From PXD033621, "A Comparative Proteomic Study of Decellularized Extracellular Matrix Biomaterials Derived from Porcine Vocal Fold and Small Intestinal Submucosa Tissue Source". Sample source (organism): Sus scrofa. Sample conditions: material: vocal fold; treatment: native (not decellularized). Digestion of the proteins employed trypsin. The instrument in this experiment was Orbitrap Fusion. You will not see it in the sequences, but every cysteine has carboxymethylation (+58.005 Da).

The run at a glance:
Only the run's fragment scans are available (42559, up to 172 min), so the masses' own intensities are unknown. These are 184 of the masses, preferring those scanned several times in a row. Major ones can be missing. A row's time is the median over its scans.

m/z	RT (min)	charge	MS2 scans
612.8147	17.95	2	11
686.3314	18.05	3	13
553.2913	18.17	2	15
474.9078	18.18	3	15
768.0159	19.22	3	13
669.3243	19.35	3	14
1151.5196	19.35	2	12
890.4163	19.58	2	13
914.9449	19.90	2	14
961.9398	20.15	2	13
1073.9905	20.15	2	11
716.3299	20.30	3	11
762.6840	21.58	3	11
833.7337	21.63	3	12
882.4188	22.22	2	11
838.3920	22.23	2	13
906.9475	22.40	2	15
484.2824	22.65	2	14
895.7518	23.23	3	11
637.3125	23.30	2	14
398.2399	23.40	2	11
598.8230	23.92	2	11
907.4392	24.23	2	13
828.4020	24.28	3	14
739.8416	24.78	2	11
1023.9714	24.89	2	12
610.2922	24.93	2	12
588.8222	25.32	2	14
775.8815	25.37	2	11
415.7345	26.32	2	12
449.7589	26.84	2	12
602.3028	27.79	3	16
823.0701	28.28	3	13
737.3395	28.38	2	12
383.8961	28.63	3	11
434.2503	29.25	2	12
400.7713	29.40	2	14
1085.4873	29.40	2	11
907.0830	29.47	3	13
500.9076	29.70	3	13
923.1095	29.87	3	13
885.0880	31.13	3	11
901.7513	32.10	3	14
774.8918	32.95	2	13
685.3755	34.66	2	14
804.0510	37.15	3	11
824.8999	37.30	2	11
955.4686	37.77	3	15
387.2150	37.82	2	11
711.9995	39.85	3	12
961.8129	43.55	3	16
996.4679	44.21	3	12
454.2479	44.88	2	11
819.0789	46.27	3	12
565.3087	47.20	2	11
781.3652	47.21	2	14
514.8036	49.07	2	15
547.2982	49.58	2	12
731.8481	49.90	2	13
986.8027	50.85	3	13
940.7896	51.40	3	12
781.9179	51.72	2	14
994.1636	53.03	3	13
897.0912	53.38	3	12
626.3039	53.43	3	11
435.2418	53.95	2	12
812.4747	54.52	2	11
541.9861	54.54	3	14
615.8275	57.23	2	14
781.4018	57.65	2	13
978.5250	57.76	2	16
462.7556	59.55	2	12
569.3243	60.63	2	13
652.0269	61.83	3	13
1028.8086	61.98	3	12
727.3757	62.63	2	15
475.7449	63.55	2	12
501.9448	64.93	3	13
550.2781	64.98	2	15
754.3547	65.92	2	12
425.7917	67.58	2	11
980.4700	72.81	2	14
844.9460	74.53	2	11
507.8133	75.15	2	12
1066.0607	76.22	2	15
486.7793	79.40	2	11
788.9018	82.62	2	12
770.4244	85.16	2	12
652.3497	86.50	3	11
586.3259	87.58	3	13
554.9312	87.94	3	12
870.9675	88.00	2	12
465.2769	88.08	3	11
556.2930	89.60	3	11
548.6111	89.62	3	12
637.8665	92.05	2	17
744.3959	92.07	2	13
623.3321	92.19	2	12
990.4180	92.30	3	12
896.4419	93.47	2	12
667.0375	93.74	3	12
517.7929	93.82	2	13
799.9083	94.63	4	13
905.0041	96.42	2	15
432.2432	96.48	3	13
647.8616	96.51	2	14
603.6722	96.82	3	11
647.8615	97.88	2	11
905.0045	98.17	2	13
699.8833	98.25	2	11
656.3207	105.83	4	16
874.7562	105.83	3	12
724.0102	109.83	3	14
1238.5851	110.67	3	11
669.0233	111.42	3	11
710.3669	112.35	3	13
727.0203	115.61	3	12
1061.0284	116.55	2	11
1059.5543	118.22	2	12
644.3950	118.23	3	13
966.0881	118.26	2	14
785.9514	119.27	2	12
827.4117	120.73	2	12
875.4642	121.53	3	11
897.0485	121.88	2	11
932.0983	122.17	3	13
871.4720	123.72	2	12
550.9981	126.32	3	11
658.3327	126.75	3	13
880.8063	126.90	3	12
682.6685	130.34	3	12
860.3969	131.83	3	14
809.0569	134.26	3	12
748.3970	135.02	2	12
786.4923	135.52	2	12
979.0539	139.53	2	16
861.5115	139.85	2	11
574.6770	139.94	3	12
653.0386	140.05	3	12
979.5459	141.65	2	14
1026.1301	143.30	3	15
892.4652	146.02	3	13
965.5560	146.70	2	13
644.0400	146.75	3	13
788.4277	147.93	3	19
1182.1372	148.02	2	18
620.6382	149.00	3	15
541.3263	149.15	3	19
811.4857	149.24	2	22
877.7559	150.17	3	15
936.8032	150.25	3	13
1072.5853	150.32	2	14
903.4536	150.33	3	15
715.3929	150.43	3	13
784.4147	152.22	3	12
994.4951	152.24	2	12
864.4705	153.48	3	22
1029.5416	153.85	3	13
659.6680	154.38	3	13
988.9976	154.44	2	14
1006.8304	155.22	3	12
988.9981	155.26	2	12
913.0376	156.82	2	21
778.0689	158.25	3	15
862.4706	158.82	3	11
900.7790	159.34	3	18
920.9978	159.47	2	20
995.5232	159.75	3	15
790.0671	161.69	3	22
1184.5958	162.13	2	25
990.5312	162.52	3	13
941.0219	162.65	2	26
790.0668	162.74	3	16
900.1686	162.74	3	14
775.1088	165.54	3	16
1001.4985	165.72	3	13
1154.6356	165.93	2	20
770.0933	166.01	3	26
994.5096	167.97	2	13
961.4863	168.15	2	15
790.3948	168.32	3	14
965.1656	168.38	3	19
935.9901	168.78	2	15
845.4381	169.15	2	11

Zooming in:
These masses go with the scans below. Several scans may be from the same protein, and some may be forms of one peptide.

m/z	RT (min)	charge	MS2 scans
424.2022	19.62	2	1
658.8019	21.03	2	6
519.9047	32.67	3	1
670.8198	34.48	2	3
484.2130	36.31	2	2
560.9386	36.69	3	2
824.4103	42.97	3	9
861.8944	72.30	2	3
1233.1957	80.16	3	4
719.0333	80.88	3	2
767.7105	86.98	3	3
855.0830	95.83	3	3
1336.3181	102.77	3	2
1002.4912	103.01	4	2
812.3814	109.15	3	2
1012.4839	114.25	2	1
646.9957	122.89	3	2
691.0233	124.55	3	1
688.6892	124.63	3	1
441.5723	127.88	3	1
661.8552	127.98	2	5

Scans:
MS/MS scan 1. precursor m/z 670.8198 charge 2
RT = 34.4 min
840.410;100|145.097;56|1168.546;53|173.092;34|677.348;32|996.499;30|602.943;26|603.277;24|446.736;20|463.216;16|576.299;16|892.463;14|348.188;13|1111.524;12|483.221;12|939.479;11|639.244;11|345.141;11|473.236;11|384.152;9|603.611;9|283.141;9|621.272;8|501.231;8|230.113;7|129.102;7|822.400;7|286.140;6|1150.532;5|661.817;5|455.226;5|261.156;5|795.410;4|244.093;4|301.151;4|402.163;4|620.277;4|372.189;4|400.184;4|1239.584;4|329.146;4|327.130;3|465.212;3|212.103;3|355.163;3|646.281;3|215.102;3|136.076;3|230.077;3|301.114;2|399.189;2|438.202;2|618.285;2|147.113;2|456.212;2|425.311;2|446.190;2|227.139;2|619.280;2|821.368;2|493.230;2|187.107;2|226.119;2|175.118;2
Sequences that fit:
1. TAGDGVYTLDSNK [0.99]
Protein: Haptoglobin (HP, Q8SPS7)
Annotated peaks:
  129.102 y1-18
  136.076 imm Y
  145.097 a2
  147.113 y1
  173.092 b2
  212.103 b3-18
  230.077 int GDG
  230.113 b3
  244.093 int AGD
  261.156 y2
  301.114 int AGDG
  327.130 b4-18
  329.146 int GDGV
  345.141 b4
  348.188 y3
  384.152 b5-18
  402.163 b5
  446.190 y4-17
  463.216 y4
  473.236 a6
  483.221 b6-18
  493.230 int YTLD
  501.231 b6
  576.299 y5
  646.281 b7-18
  661.817 parent-18^2
  677.348 y6
  822.400 y7-18
  840.410 y7
  939.479 y8
  996.499 y9
  1111.524 y10
  1150.532 y11-18
  1168.546 y11
  1239.584 y12

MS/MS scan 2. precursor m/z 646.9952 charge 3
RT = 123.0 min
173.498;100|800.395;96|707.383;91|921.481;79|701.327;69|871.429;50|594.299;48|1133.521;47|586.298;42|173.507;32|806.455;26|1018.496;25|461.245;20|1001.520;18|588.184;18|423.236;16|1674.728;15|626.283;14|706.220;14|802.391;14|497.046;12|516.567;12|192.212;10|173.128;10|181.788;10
Sequences that fit:
1. RQPPDLVDFAVDYFTR [0.99]
Protein: cAMP-dependent protein kinase type II-alpha regulatory subunit (PRKAR2A, C1PIG4)
Annotated peaks:
  423.236 y3
  461.245 b8^2
  586.298 y4
  594.299 b5
  701.327 y5
  707.383 b6
  800.395 y6
  806.455 b7
  871.429 y7
  921.481 b8
  1018.496 y8
  1133.521 y9

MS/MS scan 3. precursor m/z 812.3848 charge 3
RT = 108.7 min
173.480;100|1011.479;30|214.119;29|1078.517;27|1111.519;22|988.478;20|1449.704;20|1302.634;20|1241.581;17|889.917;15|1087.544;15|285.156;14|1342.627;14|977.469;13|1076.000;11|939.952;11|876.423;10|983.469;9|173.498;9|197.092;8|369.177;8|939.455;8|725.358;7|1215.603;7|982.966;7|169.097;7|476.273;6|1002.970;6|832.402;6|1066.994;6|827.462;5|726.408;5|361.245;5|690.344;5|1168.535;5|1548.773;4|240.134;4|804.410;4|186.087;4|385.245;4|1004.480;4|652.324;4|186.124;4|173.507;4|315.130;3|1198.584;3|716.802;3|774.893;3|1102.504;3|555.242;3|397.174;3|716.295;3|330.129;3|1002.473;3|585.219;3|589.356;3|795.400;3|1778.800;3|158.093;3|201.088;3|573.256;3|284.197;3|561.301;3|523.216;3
Sequences that fit:
1. VNAEGSVDDVFSQVCTHLDTLK [0.99]
Protein: Adenylate kinase isoenzyme 1 (AK1, P00571)
Annotated peaks:
  158.093 int NA-28
  186.087 int NA
  186.124 a2
  197.092 b2-17
  201.088 int AE
  214.119 b2
  285.156 b3
  315.130 int NAE
  330.129 int VDD
  361.245 y3
  397.174 b4-17
  476.273 y4
  589.356 y5
  725.358 y12^2
  726.408 y6
  774.893 y13^2
  827.462 y7
  832.402 y14^2
  889.917 y15^2
  939.455 y16^2
  939.952 y16^2+i
  982.966 y17^2
  983.469 y17^2+i
  988.478 y8
  1002.473 y18-18^2
  1002.970 y18-17^2
  1011.479 y18^2
  1066.994 y19-18^2
  1076.000 y19^2
  1087.544 y9
  1102.504 y20-18^2
  1111.519 y20^2
  1168.535 y21^2
  1198.584 y10-17
  1215.603 y10
  1302.634 y11
  1449.704 y12
  1548.773 y13

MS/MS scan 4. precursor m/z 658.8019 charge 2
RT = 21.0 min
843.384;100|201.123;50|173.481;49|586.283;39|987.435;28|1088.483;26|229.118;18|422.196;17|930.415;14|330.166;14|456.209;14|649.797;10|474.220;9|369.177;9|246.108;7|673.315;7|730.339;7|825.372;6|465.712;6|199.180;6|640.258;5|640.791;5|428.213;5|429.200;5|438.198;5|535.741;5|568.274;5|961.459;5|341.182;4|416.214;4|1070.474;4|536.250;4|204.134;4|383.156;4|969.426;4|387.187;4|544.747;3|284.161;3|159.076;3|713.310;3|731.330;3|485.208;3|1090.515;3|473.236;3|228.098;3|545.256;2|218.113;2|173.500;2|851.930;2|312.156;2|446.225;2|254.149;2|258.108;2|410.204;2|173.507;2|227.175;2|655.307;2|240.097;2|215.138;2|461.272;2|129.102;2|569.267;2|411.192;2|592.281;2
Sequences that fit: no reliable match

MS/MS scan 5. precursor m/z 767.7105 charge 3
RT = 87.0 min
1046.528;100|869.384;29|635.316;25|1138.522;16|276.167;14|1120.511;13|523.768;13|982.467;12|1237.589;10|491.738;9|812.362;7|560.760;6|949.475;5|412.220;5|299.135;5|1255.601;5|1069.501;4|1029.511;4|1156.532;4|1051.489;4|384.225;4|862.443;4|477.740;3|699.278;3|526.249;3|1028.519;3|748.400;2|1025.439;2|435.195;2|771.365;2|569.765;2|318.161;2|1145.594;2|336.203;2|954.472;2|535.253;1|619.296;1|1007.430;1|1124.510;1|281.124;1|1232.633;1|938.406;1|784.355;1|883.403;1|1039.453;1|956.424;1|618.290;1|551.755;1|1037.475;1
Sequences that fit:
1. VVHCSDLGLSSVPSNIPFDTR [0.99]
Protein: Asporin (ASPN, A0A8D1VZA0)
Annotated peaks:
  276.167 y2
  281.124 int PSN-18
  299.135 int PSN
  318.161 y5^2
  336.203 b3
  412.220 int PSNI
  435.195 b8^2
  491.738 b9^2
  523.768 y9^2
  526.249 b10-18^2
  535.253 b10^2
  569.765 b11-18^2
  618.290 y5-17
  619.296 b12-18^2
  635.316 y5
  699.278 b6
  748.400 y6
  812.362 b7
  862.443 y7
  869.384 b8
  949.475 y8
  954.472 a9
  982.467 b9
  1028.519 y9-18
  1029.511 y9-17
  1046.528 y9
  1051.489 b10-18
  1069.501 b10
  1138.522 b11-18
  1145.594 y10
  1156.532 b11
  1232.633 y11
  1237.589 b12-18
  1255.601 b12

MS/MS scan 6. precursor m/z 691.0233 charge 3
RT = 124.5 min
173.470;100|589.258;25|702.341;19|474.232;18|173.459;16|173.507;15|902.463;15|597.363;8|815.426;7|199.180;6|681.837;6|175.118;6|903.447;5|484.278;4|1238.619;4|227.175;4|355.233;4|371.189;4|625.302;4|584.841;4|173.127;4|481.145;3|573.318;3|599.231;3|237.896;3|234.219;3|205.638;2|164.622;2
Sequences that fit:
1. LLQEILENSESLLDSPDR [0.99]
Protein: Junctophilin (A0A8D1KF37)
Annotated peaks:
  175.118 y1
  199.180 a2
  227.175 b2
  355.233 b3
  474.232 y4
  484.278 b4
  589.258 y5
  597.363 b5
  702.341 y6
  815.426 y7
  902.463 y8
  1238.619 b11-18

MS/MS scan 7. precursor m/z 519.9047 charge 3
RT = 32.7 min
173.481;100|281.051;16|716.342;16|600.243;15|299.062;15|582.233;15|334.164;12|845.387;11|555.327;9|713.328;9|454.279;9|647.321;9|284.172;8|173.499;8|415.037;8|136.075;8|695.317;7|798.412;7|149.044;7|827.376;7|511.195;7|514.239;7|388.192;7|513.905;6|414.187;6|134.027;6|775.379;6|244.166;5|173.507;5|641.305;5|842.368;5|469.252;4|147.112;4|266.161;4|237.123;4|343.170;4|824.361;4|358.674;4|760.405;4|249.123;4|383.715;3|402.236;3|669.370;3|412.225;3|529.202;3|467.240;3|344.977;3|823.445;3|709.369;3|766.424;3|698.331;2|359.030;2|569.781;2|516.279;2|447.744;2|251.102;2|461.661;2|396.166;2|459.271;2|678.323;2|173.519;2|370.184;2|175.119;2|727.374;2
Sequences that fit:
1. EFHDAIECTGIHK [0.99]
Protein: Alpha-1-acid glycoprotein (A0A480W4S2)
Annotated peaks:
  147.112 y1
  249.123 a2
  266.161 y2-18
  284.172 y2
  358.674 y6^2
  396.166 b3-18
  414.187 y7-18^2
  454.279 y4
  511.195 b4-18
  513.905 parent-18^3
  514.239 parent-18^3+i
  529.202 b4
  555.327 y5
  582.233 b5-18
  600.243 b5
  641.305 y11^2
  695.317 b6-18
  698.331 y6-18
  713.328 b6
  716.342 y6
  824.361 b7-18
  827.376 y7-18
  842.368 b7
  845.387 y7

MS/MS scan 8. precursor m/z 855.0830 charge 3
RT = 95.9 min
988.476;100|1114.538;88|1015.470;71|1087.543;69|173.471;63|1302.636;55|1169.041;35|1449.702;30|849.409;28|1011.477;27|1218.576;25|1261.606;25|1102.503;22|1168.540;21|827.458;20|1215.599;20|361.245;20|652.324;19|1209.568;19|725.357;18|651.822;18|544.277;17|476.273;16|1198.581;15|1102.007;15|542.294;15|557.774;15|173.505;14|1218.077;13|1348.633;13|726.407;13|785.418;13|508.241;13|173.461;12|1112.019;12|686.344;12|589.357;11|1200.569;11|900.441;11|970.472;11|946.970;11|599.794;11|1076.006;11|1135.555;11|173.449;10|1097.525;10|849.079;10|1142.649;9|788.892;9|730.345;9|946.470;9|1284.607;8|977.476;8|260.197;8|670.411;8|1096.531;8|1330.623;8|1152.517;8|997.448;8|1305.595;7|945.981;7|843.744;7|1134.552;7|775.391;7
Against scan 3, this peptide measures about 128.09 Da heavier. The peaks in common include scan 3's y9, y10, y11, y12, y12^2, y18^2, y19^2 and y21^2.
Sequences that fit:
1. KVNAEGSVDDVFSQVCTHLDTLK [0.99]
Protein: Adenylate kinase isoenzyme 1 (AK1, P00571)
Annotated peaks:
  260.197 y2
  361.245 y3
  476.273 y4
  508.241 b10^2
  542.294 b5
  544.277 y9^2
  557.774 b11^2
  589.357 y5
  599.794 y10-17^2
  651.822 y11^2
  652.324 y11^2+i
  686.344 b7
  725.357 y12^2
  726.407 y6
  730.345 b14-17^2
  785.418 b8
  827.458 y7
  849.079 parent-18^3
  849.409 parent-17^3
  900.441 b9
  970.472 y8-18
  988.476 y8
  997.448 b10-18
  1011.477 y18^2
  1015.470 b10
  1076.006 y19^2
  1087.543 y9
  1096.531 b11-18
  1097.525 b11-17
  1102.007 b20^2
  1102.503 y20-18^2
  1114.538 b11
  1152.517 b21^2
  1168.540 y21^2
  1169.041 y21^2+i
  1198.581 y10-17
  1200.569 b22-17^2
  1209.568 y22-17^2
  1215.599 y10
  1218.077 y22^2
  1218.576 y22^2+i
  1261.606 b12
  1302.636 y11
  1330.623 b13-18
  1348.633 b13
  1449.702 y12

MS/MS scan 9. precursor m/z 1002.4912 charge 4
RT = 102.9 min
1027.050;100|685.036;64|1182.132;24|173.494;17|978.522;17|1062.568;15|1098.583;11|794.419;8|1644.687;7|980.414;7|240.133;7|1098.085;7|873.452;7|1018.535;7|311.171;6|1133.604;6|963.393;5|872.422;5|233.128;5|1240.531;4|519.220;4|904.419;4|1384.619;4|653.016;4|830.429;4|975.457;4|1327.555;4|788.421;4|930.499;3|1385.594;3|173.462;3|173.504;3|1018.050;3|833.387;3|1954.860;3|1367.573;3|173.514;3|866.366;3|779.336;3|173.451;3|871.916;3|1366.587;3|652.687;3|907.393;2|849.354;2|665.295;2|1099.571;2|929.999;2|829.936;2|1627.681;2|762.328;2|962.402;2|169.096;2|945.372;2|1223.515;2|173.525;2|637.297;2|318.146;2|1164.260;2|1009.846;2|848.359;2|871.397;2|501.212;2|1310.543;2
Sequences that fit:
1. GPYSNPYSNPYSGPYPAAAPPLSAPNYPTISRPLICR [0.90]
Protein: Fibulin-5 (FBLN5, A0A8D1IY11)
Annotated peaks:
  169.096 int PA
  240.133 int PAA
  311.171 int PAAA
  318.146 b3
  501.212 b5-18
  519.220 b5
  652.687 y17^3
  653.016 y17^3+i
  665.295 int PYSGPY
  685.036 y18^3
  779.336 b7
  788.421 y22^3
  794.419 y13^2
  829.936 y14^2
  848.359 b8-18
  866.366 b8
  873.452 y15^2
  929.999 y16^2
  930.499 y16^2+i
  962.402 b9-18
  963.393 b9-17
  978.522 y17^2
  980.414 b9
  1009.846 y28^3
  1018.050 y18-18^2
  1018.535 y18-17^2
  1027.050 y18^2
  1062.568 y19^2
  1098.085 y20^2
  1098.583 y20^2+i
  1133.604 y21^2
  1182.132 y22^2
  1240.531 b11
  1310.543 b12-17
  1327.555 b12
  1627.681 b15-17
  1644.687 b15
  1954.860 b19

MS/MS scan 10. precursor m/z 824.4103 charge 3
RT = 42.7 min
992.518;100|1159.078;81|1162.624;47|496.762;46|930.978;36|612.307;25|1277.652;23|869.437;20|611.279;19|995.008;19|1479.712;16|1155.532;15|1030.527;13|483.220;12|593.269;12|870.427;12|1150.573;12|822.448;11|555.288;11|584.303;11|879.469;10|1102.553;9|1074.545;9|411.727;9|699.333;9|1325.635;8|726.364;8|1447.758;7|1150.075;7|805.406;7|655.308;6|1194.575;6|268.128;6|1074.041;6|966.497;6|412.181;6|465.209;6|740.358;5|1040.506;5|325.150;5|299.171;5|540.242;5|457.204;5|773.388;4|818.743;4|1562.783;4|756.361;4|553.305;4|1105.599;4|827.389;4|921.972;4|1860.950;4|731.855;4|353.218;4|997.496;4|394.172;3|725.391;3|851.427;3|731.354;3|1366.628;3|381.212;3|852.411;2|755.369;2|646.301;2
Sequences that fit: unknown

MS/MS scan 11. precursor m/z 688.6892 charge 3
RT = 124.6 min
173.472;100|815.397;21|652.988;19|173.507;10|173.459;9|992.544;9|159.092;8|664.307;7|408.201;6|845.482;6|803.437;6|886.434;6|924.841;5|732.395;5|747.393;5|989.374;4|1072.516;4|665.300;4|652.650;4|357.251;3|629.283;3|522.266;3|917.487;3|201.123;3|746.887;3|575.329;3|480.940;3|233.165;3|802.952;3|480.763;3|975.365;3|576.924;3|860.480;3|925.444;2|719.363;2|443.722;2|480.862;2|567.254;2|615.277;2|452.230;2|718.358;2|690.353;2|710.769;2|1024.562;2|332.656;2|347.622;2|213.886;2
Sequences that fit:
1. KEDLVFIFWAPECAPLK [0.90]
Protein: Cofilin-1 (CFL1, P10668)
Annotated peaks:
  159.092 imm W
  357.251 y3
  408.201 y7^2
  443.722 y8^2
  732.395 b6
  815.397 y7
  845.482 b7
  886.434 y8
  992.544 b8
  1072.516 y9

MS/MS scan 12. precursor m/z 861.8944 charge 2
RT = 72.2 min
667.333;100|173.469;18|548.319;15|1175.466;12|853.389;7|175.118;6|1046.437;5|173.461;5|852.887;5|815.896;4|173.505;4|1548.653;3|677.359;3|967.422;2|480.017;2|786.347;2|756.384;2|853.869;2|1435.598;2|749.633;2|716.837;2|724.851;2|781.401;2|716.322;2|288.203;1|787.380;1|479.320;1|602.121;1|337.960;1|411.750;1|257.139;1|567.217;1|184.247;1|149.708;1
Sequences that fit:
1. CIDPIRCEEPYLR [0.99]
Protein: Fibulin-5 (FBLN5, A0A8D1IY11)
Annotated peaks:
  175.118 y1
  288.203 y2
  548.319 y4
  667.333 y10^2
  677.359 y5
  716.322 y11-17^2
  724.851 y11^2
  756.384 b6
  781.401 y12^2
  786.347 int PIRCEE
  852.887 parent-18^2
  853.389 parent-17^2
  967.422 y7
  1046.437 b8
  1175.466 b9
  1435.598 b11
  1548.653 b12

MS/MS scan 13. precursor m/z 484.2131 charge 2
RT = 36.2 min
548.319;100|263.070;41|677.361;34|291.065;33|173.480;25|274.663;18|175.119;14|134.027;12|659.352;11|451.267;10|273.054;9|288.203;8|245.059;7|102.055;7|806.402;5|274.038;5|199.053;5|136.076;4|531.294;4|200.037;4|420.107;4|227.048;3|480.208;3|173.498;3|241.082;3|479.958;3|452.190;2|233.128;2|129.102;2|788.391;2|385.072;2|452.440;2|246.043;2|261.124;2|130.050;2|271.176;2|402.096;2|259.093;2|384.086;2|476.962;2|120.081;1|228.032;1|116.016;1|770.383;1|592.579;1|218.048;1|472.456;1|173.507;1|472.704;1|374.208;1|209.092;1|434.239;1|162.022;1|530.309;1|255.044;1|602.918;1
Compared with scan 12, the neutral mass is about 755.36 Da lighter. Recurring here: scan 12's y1, y2, y4 and y5. Moved by the same mass: that scan's b9 to 420.107 (b3 here).
Sequences that fit:
1. CEEPYLR [0.99]
Protein: Fibulin-5 (FBLN5, A0A8D1IY11)
Annotated peaks:
  102.055 imm E
  134.027 a1
  136.076 imm Y
  175.119 y1
  233.128 int PY-28
  241.082 int EE-18
  259.093 int EE
  261.124 int PY
  263.070 a2
  271.176 y2-17
  273.054 b2-18
  274.663 y4^2
  288.203 y2
  291.065 b2
  374.208 int PYL
  402.096 b3-18
  420.107 b3
  434.239 y3-17
  451.267 y3
  530.309 y4-18
  531.294 y4-17
  548.319 y4
  659.352 y5-18
  677.361 y5
  788.391 y6-18
  806.402 y6

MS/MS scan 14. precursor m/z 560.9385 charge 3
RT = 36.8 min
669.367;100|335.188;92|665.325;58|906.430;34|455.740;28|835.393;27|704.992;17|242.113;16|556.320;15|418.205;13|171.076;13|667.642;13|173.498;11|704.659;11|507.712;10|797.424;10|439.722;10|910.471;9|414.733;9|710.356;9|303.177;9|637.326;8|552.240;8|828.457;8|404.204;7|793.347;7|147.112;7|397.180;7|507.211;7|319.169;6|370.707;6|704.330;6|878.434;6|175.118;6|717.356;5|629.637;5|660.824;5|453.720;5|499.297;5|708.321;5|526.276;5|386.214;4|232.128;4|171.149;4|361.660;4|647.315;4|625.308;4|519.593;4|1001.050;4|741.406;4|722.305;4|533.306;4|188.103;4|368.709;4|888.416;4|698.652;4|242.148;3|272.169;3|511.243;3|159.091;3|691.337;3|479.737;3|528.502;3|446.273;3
Sequences that fit: unknown

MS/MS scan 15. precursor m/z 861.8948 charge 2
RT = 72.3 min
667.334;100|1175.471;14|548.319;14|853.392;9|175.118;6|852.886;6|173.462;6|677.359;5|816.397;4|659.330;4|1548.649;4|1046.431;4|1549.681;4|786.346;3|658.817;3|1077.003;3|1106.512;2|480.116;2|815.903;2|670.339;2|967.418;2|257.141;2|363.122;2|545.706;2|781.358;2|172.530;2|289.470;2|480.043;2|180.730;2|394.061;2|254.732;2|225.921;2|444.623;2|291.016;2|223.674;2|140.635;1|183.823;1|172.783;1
The same precursor as scan 12 and at about the same time. The peaks in common include scan 12's b8, b9, b12, y1, y4, y5, y7 and y10^2.
Sequences that fit:
1. CIDPIRCEEPYLR [0.90]
Protein: Fibulin-5 (FBLN5, A0A8D1IY11)
Annotated peaks:
  175.118 y1
  548.319 y4
  658.817 y10-17^2
  667.334 y10^2
  677.359 y5
  786.346 int PIRCEE
  852.886 parent-18^2
  853.392 parent-17^2
  967.418 y7
  1046.431 b8
  1106.512 y8-17
  1175.471 b9
  1548.649 b12

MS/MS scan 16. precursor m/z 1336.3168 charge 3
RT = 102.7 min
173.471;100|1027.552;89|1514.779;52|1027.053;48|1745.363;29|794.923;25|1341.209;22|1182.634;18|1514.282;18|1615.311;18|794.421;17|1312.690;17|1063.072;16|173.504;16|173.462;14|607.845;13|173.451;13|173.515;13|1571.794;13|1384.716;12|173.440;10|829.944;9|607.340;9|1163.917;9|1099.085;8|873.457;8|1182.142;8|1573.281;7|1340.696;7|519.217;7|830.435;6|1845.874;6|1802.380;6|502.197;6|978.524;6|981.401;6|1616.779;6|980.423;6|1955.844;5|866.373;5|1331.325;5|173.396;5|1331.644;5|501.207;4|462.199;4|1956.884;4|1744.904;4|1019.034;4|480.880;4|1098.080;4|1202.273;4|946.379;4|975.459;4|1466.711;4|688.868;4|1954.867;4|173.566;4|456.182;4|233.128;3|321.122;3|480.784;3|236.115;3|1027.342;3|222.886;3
Same neutral mass as scan 9, at another charge and at about the same time. Shared peaks include scan 9's b19, y13^2, y14^2, y15^2, y17^2, y18^2, y20^2 and y22^2.
Sequences that fit:
1. GPYSNPYSNPYSGPYPAAAPPLSAPNYPTISRPLICR [0.90]
Protein: Fibulin-5 (FBLN5, A0A8D1IY11)
Annotated peaks:
  462.199 int PYSN
  501.207 b5-18
  502.197 b5-17
  519.217 b5
  607.340 y10^2
  607.845 y10^2+i
  688.868 y11^2
  794.421 y13^2
  794.923 y13^2+i
  829.944 y14^2
  866.373 b8
  873.457 y15^2
  978.524 y17^2
  980.423 b9
  1027.053 y18^2
  1027.552 y18^2+i
  1098.080 y20^2
  1182.142 y22^2
  1182.634 y22^2+i
  1340.696 y25^2
  1514.282 y28^2
  1514.779 y28^2+i
  1954.867 b19

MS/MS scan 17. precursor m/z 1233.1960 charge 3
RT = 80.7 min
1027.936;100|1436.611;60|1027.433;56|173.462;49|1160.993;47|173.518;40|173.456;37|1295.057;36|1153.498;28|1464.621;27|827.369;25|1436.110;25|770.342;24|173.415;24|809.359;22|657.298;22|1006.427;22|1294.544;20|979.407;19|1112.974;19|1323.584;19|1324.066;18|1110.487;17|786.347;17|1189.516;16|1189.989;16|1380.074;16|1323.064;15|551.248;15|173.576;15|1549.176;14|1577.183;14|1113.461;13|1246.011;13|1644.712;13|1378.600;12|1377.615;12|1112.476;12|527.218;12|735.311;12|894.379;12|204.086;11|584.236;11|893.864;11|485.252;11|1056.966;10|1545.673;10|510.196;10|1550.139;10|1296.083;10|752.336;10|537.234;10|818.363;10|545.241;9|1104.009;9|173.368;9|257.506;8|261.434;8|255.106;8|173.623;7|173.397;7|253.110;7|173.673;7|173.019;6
Sequences that fit: unknown

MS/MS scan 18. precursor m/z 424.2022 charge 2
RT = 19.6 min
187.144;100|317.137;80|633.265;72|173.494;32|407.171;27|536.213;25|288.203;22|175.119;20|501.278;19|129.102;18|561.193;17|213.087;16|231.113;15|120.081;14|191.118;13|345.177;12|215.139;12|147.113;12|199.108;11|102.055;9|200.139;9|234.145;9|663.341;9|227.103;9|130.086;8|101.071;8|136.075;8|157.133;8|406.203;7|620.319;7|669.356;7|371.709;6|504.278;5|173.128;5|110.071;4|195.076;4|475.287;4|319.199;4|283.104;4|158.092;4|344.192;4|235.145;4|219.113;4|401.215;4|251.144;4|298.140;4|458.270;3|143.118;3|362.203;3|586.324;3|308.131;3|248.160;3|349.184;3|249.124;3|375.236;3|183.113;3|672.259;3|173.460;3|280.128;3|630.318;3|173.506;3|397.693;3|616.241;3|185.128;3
Sequences that fit:
1. TIPEACR [0.90]
Protein: Fibulin-5 (FBLN5, A0A8D1IY11)
Annotated peaks:
  102.055 imm E
  158.092 y1-17
  175.119 y1
  187.144 a2
  199.108 int PE-28
  215.139 b2
  227.103 int PE
  280.128 int PEA-18
  298.140 int PEA
  308.131 y5-18^2
  317.137 y5^2
  407.171 y3
  536.213 y4
  616.241 y5-17
  633.265 y5

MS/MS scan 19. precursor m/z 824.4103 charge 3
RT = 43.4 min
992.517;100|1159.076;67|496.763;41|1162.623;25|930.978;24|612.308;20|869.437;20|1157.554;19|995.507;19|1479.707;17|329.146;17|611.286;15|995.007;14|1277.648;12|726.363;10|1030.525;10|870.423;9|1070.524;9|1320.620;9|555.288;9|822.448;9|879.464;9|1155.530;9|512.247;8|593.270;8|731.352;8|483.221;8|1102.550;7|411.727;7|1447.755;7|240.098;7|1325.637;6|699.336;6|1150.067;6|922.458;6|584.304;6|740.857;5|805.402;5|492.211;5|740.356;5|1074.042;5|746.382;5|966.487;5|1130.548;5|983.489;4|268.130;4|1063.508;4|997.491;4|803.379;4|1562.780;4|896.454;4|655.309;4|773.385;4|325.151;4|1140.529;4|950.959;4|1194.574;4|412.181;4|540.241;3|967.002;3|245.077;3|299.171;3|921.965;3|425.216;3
Sequences that fit: no peptide assigned

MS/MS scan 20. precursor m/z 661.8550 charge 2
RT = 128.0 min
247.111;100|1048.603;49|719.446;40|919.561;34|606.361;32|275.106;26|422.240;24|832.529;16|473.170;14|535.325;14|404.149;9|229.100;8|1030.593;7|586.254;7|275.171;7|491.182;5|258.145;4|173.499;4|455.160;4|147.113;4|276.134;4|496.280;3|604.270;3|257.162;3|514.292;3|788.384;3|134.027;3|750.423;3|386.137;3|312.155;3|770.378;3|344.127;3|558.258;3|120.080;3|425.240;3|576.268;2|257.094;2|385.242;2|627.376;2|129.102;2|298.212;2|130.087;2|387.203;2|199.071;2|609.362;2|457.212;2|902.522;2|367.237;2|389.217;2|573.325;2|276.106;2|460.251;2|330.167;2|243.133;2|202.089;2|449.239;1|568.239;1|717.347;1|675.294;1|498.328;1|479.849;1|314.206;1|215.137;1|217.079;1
Sequences that fit:
1. CIESLIAIFQK [0.99]
Protein: Protein S100-A11 (S100A11, P31950)
Annotated peaks:
  120.080 imm F
  129.102 y1-18
  130.087 y1-17
  134.027 a1
  147.113 y1
  215.137 int IE-28
  243.133 int IE
  247.111 a2
  257.094 b2-18
  257.162 y2-18
  258.145 y2-17
  275.106 b2
  275.171 y2
  276.134 int FQ
  298.212 int LIA
  312.155 int IES-18
  314.206 int SLI
  330.167 int IES
  385.242 int SLIA
  386.137 b3-18
  389.217 int IFQ
  404.149 b3
  422.240 y3
  473.170 b4-18
  491.182 b4
  535.325 y4
  576.268 a5
  586.254 b5-18
  604.270 b5
  606.361 y5
  717.347 b6
  719.446 y6
  770.378 b7-18
  788.384 b7
  832.529 y7
  919.561 y8
  1030.593 y9-18
  1048.603 y9

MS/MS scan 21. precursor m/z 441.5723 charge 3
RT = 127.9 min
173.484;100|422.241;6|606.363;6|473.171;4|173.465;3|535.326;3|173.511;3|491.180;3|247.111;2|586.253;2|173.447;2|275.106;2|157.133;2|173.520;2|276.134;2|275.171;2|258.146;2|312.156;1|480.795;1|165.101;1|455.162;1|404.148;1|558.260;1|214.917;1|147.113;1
The same neutral mass as scan 20, at another charge and at about the same time. The peaks in common include scan 20's b2, b3, b4, y1, y2, y3, y4 and y5.
Sequences that fit:
1. CIESLIAIFQK [0.99]
Protein: Protein S100-A11 (S100A11, P31950)
Annotated peaks:
  147.113 y1
  247.111 a2
  258.146 y2-17
  275.106 b2
  275.171 y2
  404.148 b3
  422.241 y3
  473.171 b4-18
  491.180 b4
  535.326 y4
  586.253 b5-18
  606.363 y5

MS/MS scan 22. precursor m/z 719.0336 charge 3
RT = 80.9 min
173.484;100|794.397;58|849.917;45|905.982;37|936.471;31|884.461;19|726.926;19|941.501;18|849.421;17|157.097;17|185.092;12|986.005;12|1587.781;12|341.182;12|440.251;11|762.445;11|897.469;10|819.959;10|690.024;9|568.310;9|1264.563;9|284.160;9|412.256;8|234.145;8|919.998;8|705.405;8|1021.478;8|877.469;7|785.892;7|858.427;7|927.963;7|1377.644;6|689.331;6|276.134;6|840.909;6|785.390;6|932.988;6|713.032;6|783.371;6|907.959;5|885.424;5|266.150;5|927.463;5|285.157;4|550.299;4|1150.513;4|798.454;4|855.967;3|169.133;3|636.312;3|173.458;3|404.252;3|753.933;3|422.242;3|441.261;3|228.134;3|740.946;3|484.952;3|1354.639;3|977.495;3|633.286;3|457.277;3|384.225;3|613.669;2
Sequences that fit:
1. SPVGVQPILNEHTFCAGLSK [0.99]
Protein: Haptoglobin (HP, Q8SPS7)
Annotated peaks:
  157.097 a2
  185.092 b2
  228.134 int VQ
  234.145 y2
  266.150 b3-18
  284.160 b3
  285.157 int GVQ
  341.182 b4
  384.225 int VGVQ
  404.252 y4
  412.256 a5
  422.242 b5-18
  440.251 b5
  457.277 y5-18
  550.299 b6-18
  568.310 b6
  689.331 y12^2
  690.024 y19^3
  713.032 parent-18^3
  783.371 y7
  785.390 y14-18^2
  785.892 y14-18^2+i
  794.397 y14^2
  840.909 b15^2
  849.421 y15-18^2
  849.917 y15-17^2
  858.427 y15^2
  907.959 y16^2
  927.463 y17-18^2
  927.963 y17-17^2
  936.471 y17^2
  977.495 y18-17^2
  986.005 y18^2
  1021.478 y9
  1150.513 y10
  1264.563 y11
  1377.644 y12
  1587.781 y14

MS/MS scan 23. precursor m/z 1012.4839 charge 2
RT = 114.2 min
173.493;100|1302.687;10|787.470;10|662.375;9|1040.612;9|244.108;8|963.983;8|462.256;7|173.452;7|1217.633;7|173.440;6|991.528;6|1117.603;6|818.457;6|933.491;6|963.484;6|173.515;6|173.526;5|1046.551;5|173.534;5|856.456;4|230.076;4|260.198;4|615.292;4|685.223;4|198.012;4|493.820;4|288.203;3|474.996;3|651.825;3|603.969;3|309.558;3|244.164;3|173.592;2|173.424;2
Sequences that fit:
1. GWFDSEGQALDGVSISDLK [0.90]
Protein: Replication protein A subunit (A0A4X1U6W2)
Annotated peaks:
  244.108 b2
  260.198 y2
  462.256 y4
  662.375 y6
  818.457 y8
  933.491 y9
  1117.603 y11
  1302.687 y13

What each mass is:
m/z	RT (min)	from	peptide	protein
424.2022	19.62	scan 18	TIPEACR	FBLN5
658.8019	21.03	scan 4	unknown	-
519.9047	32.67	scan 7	EFHDAIECTGIHK	Alpha-1-acid glycoprotein (A0A480W4S2)
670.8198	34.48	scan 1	TAGDGVYTLDSNK	HP
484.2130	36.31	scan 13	CEEPYLR	FBLN5
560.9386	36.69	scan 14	unknown	-
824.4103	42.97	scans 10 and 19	unknown	-
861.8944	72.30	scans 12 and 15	CIDPIRCEEPYLR	FBLN5
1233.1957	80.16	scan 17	unknown	-
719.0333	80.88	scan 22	SPVGVQPILNEHTFCAGLSK	HP
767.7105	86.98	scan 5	VVHCSDLGLSSVPSNIPFDTR	ASPN
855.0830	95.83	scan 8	KVNAEGSVDDVFSQVCTHLDTLK	AK1
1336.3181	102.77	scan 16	GPYSNPYSNPYSGPYPAAAPPLSAPNYPTISRPLICR	FBLN5
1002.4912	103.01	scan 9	GPYSNPYSNPYSGPYPAAAPPLSAPNYPTISRPLICR	FBLN5
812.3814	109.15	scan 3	VNAEGSVDDVFSQVCTHLDTLK	AK1
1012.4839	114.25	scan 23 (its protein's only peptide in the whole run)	GWFDSEGQALDGVSISDLK	Replication protein A subunit (A0A4X1U6W2) (rests on one peptide)
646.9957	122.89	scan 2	RQPPDLVDFAVDYFTR	PRKAR2A
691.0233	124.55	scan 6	LLQEILENSESLLDSPDR	Junctophilin (A0A8D1KF37)
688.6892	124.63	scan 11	KEDLVFIFWAPECAPLK	CFL1
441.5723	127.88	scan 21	CIESLIAIFQK	S100A11
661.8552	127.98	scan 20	CIESLIAIFQK	S100A11

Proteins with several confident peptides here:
- Scans 1 and 22: 2 peptides of Haptoglobin (HP, Q8SPS7). These scans cover residues 60-72 and 267-286 of its 347 residues.
- Scans 3 and 8: 2 peptides of Adenylate kinase isoenzyme 1 (AK1, P00571). These scans cover residues 172-194 of its 194 residues.
- Scans 9, 12, 13, 15, 16 and 18: 4 peptides of Fibulin-5 (FBLN5, A0A8D1IY11). These scans cover residues 63-69, 93-129 and 329-341 of its 463 residues.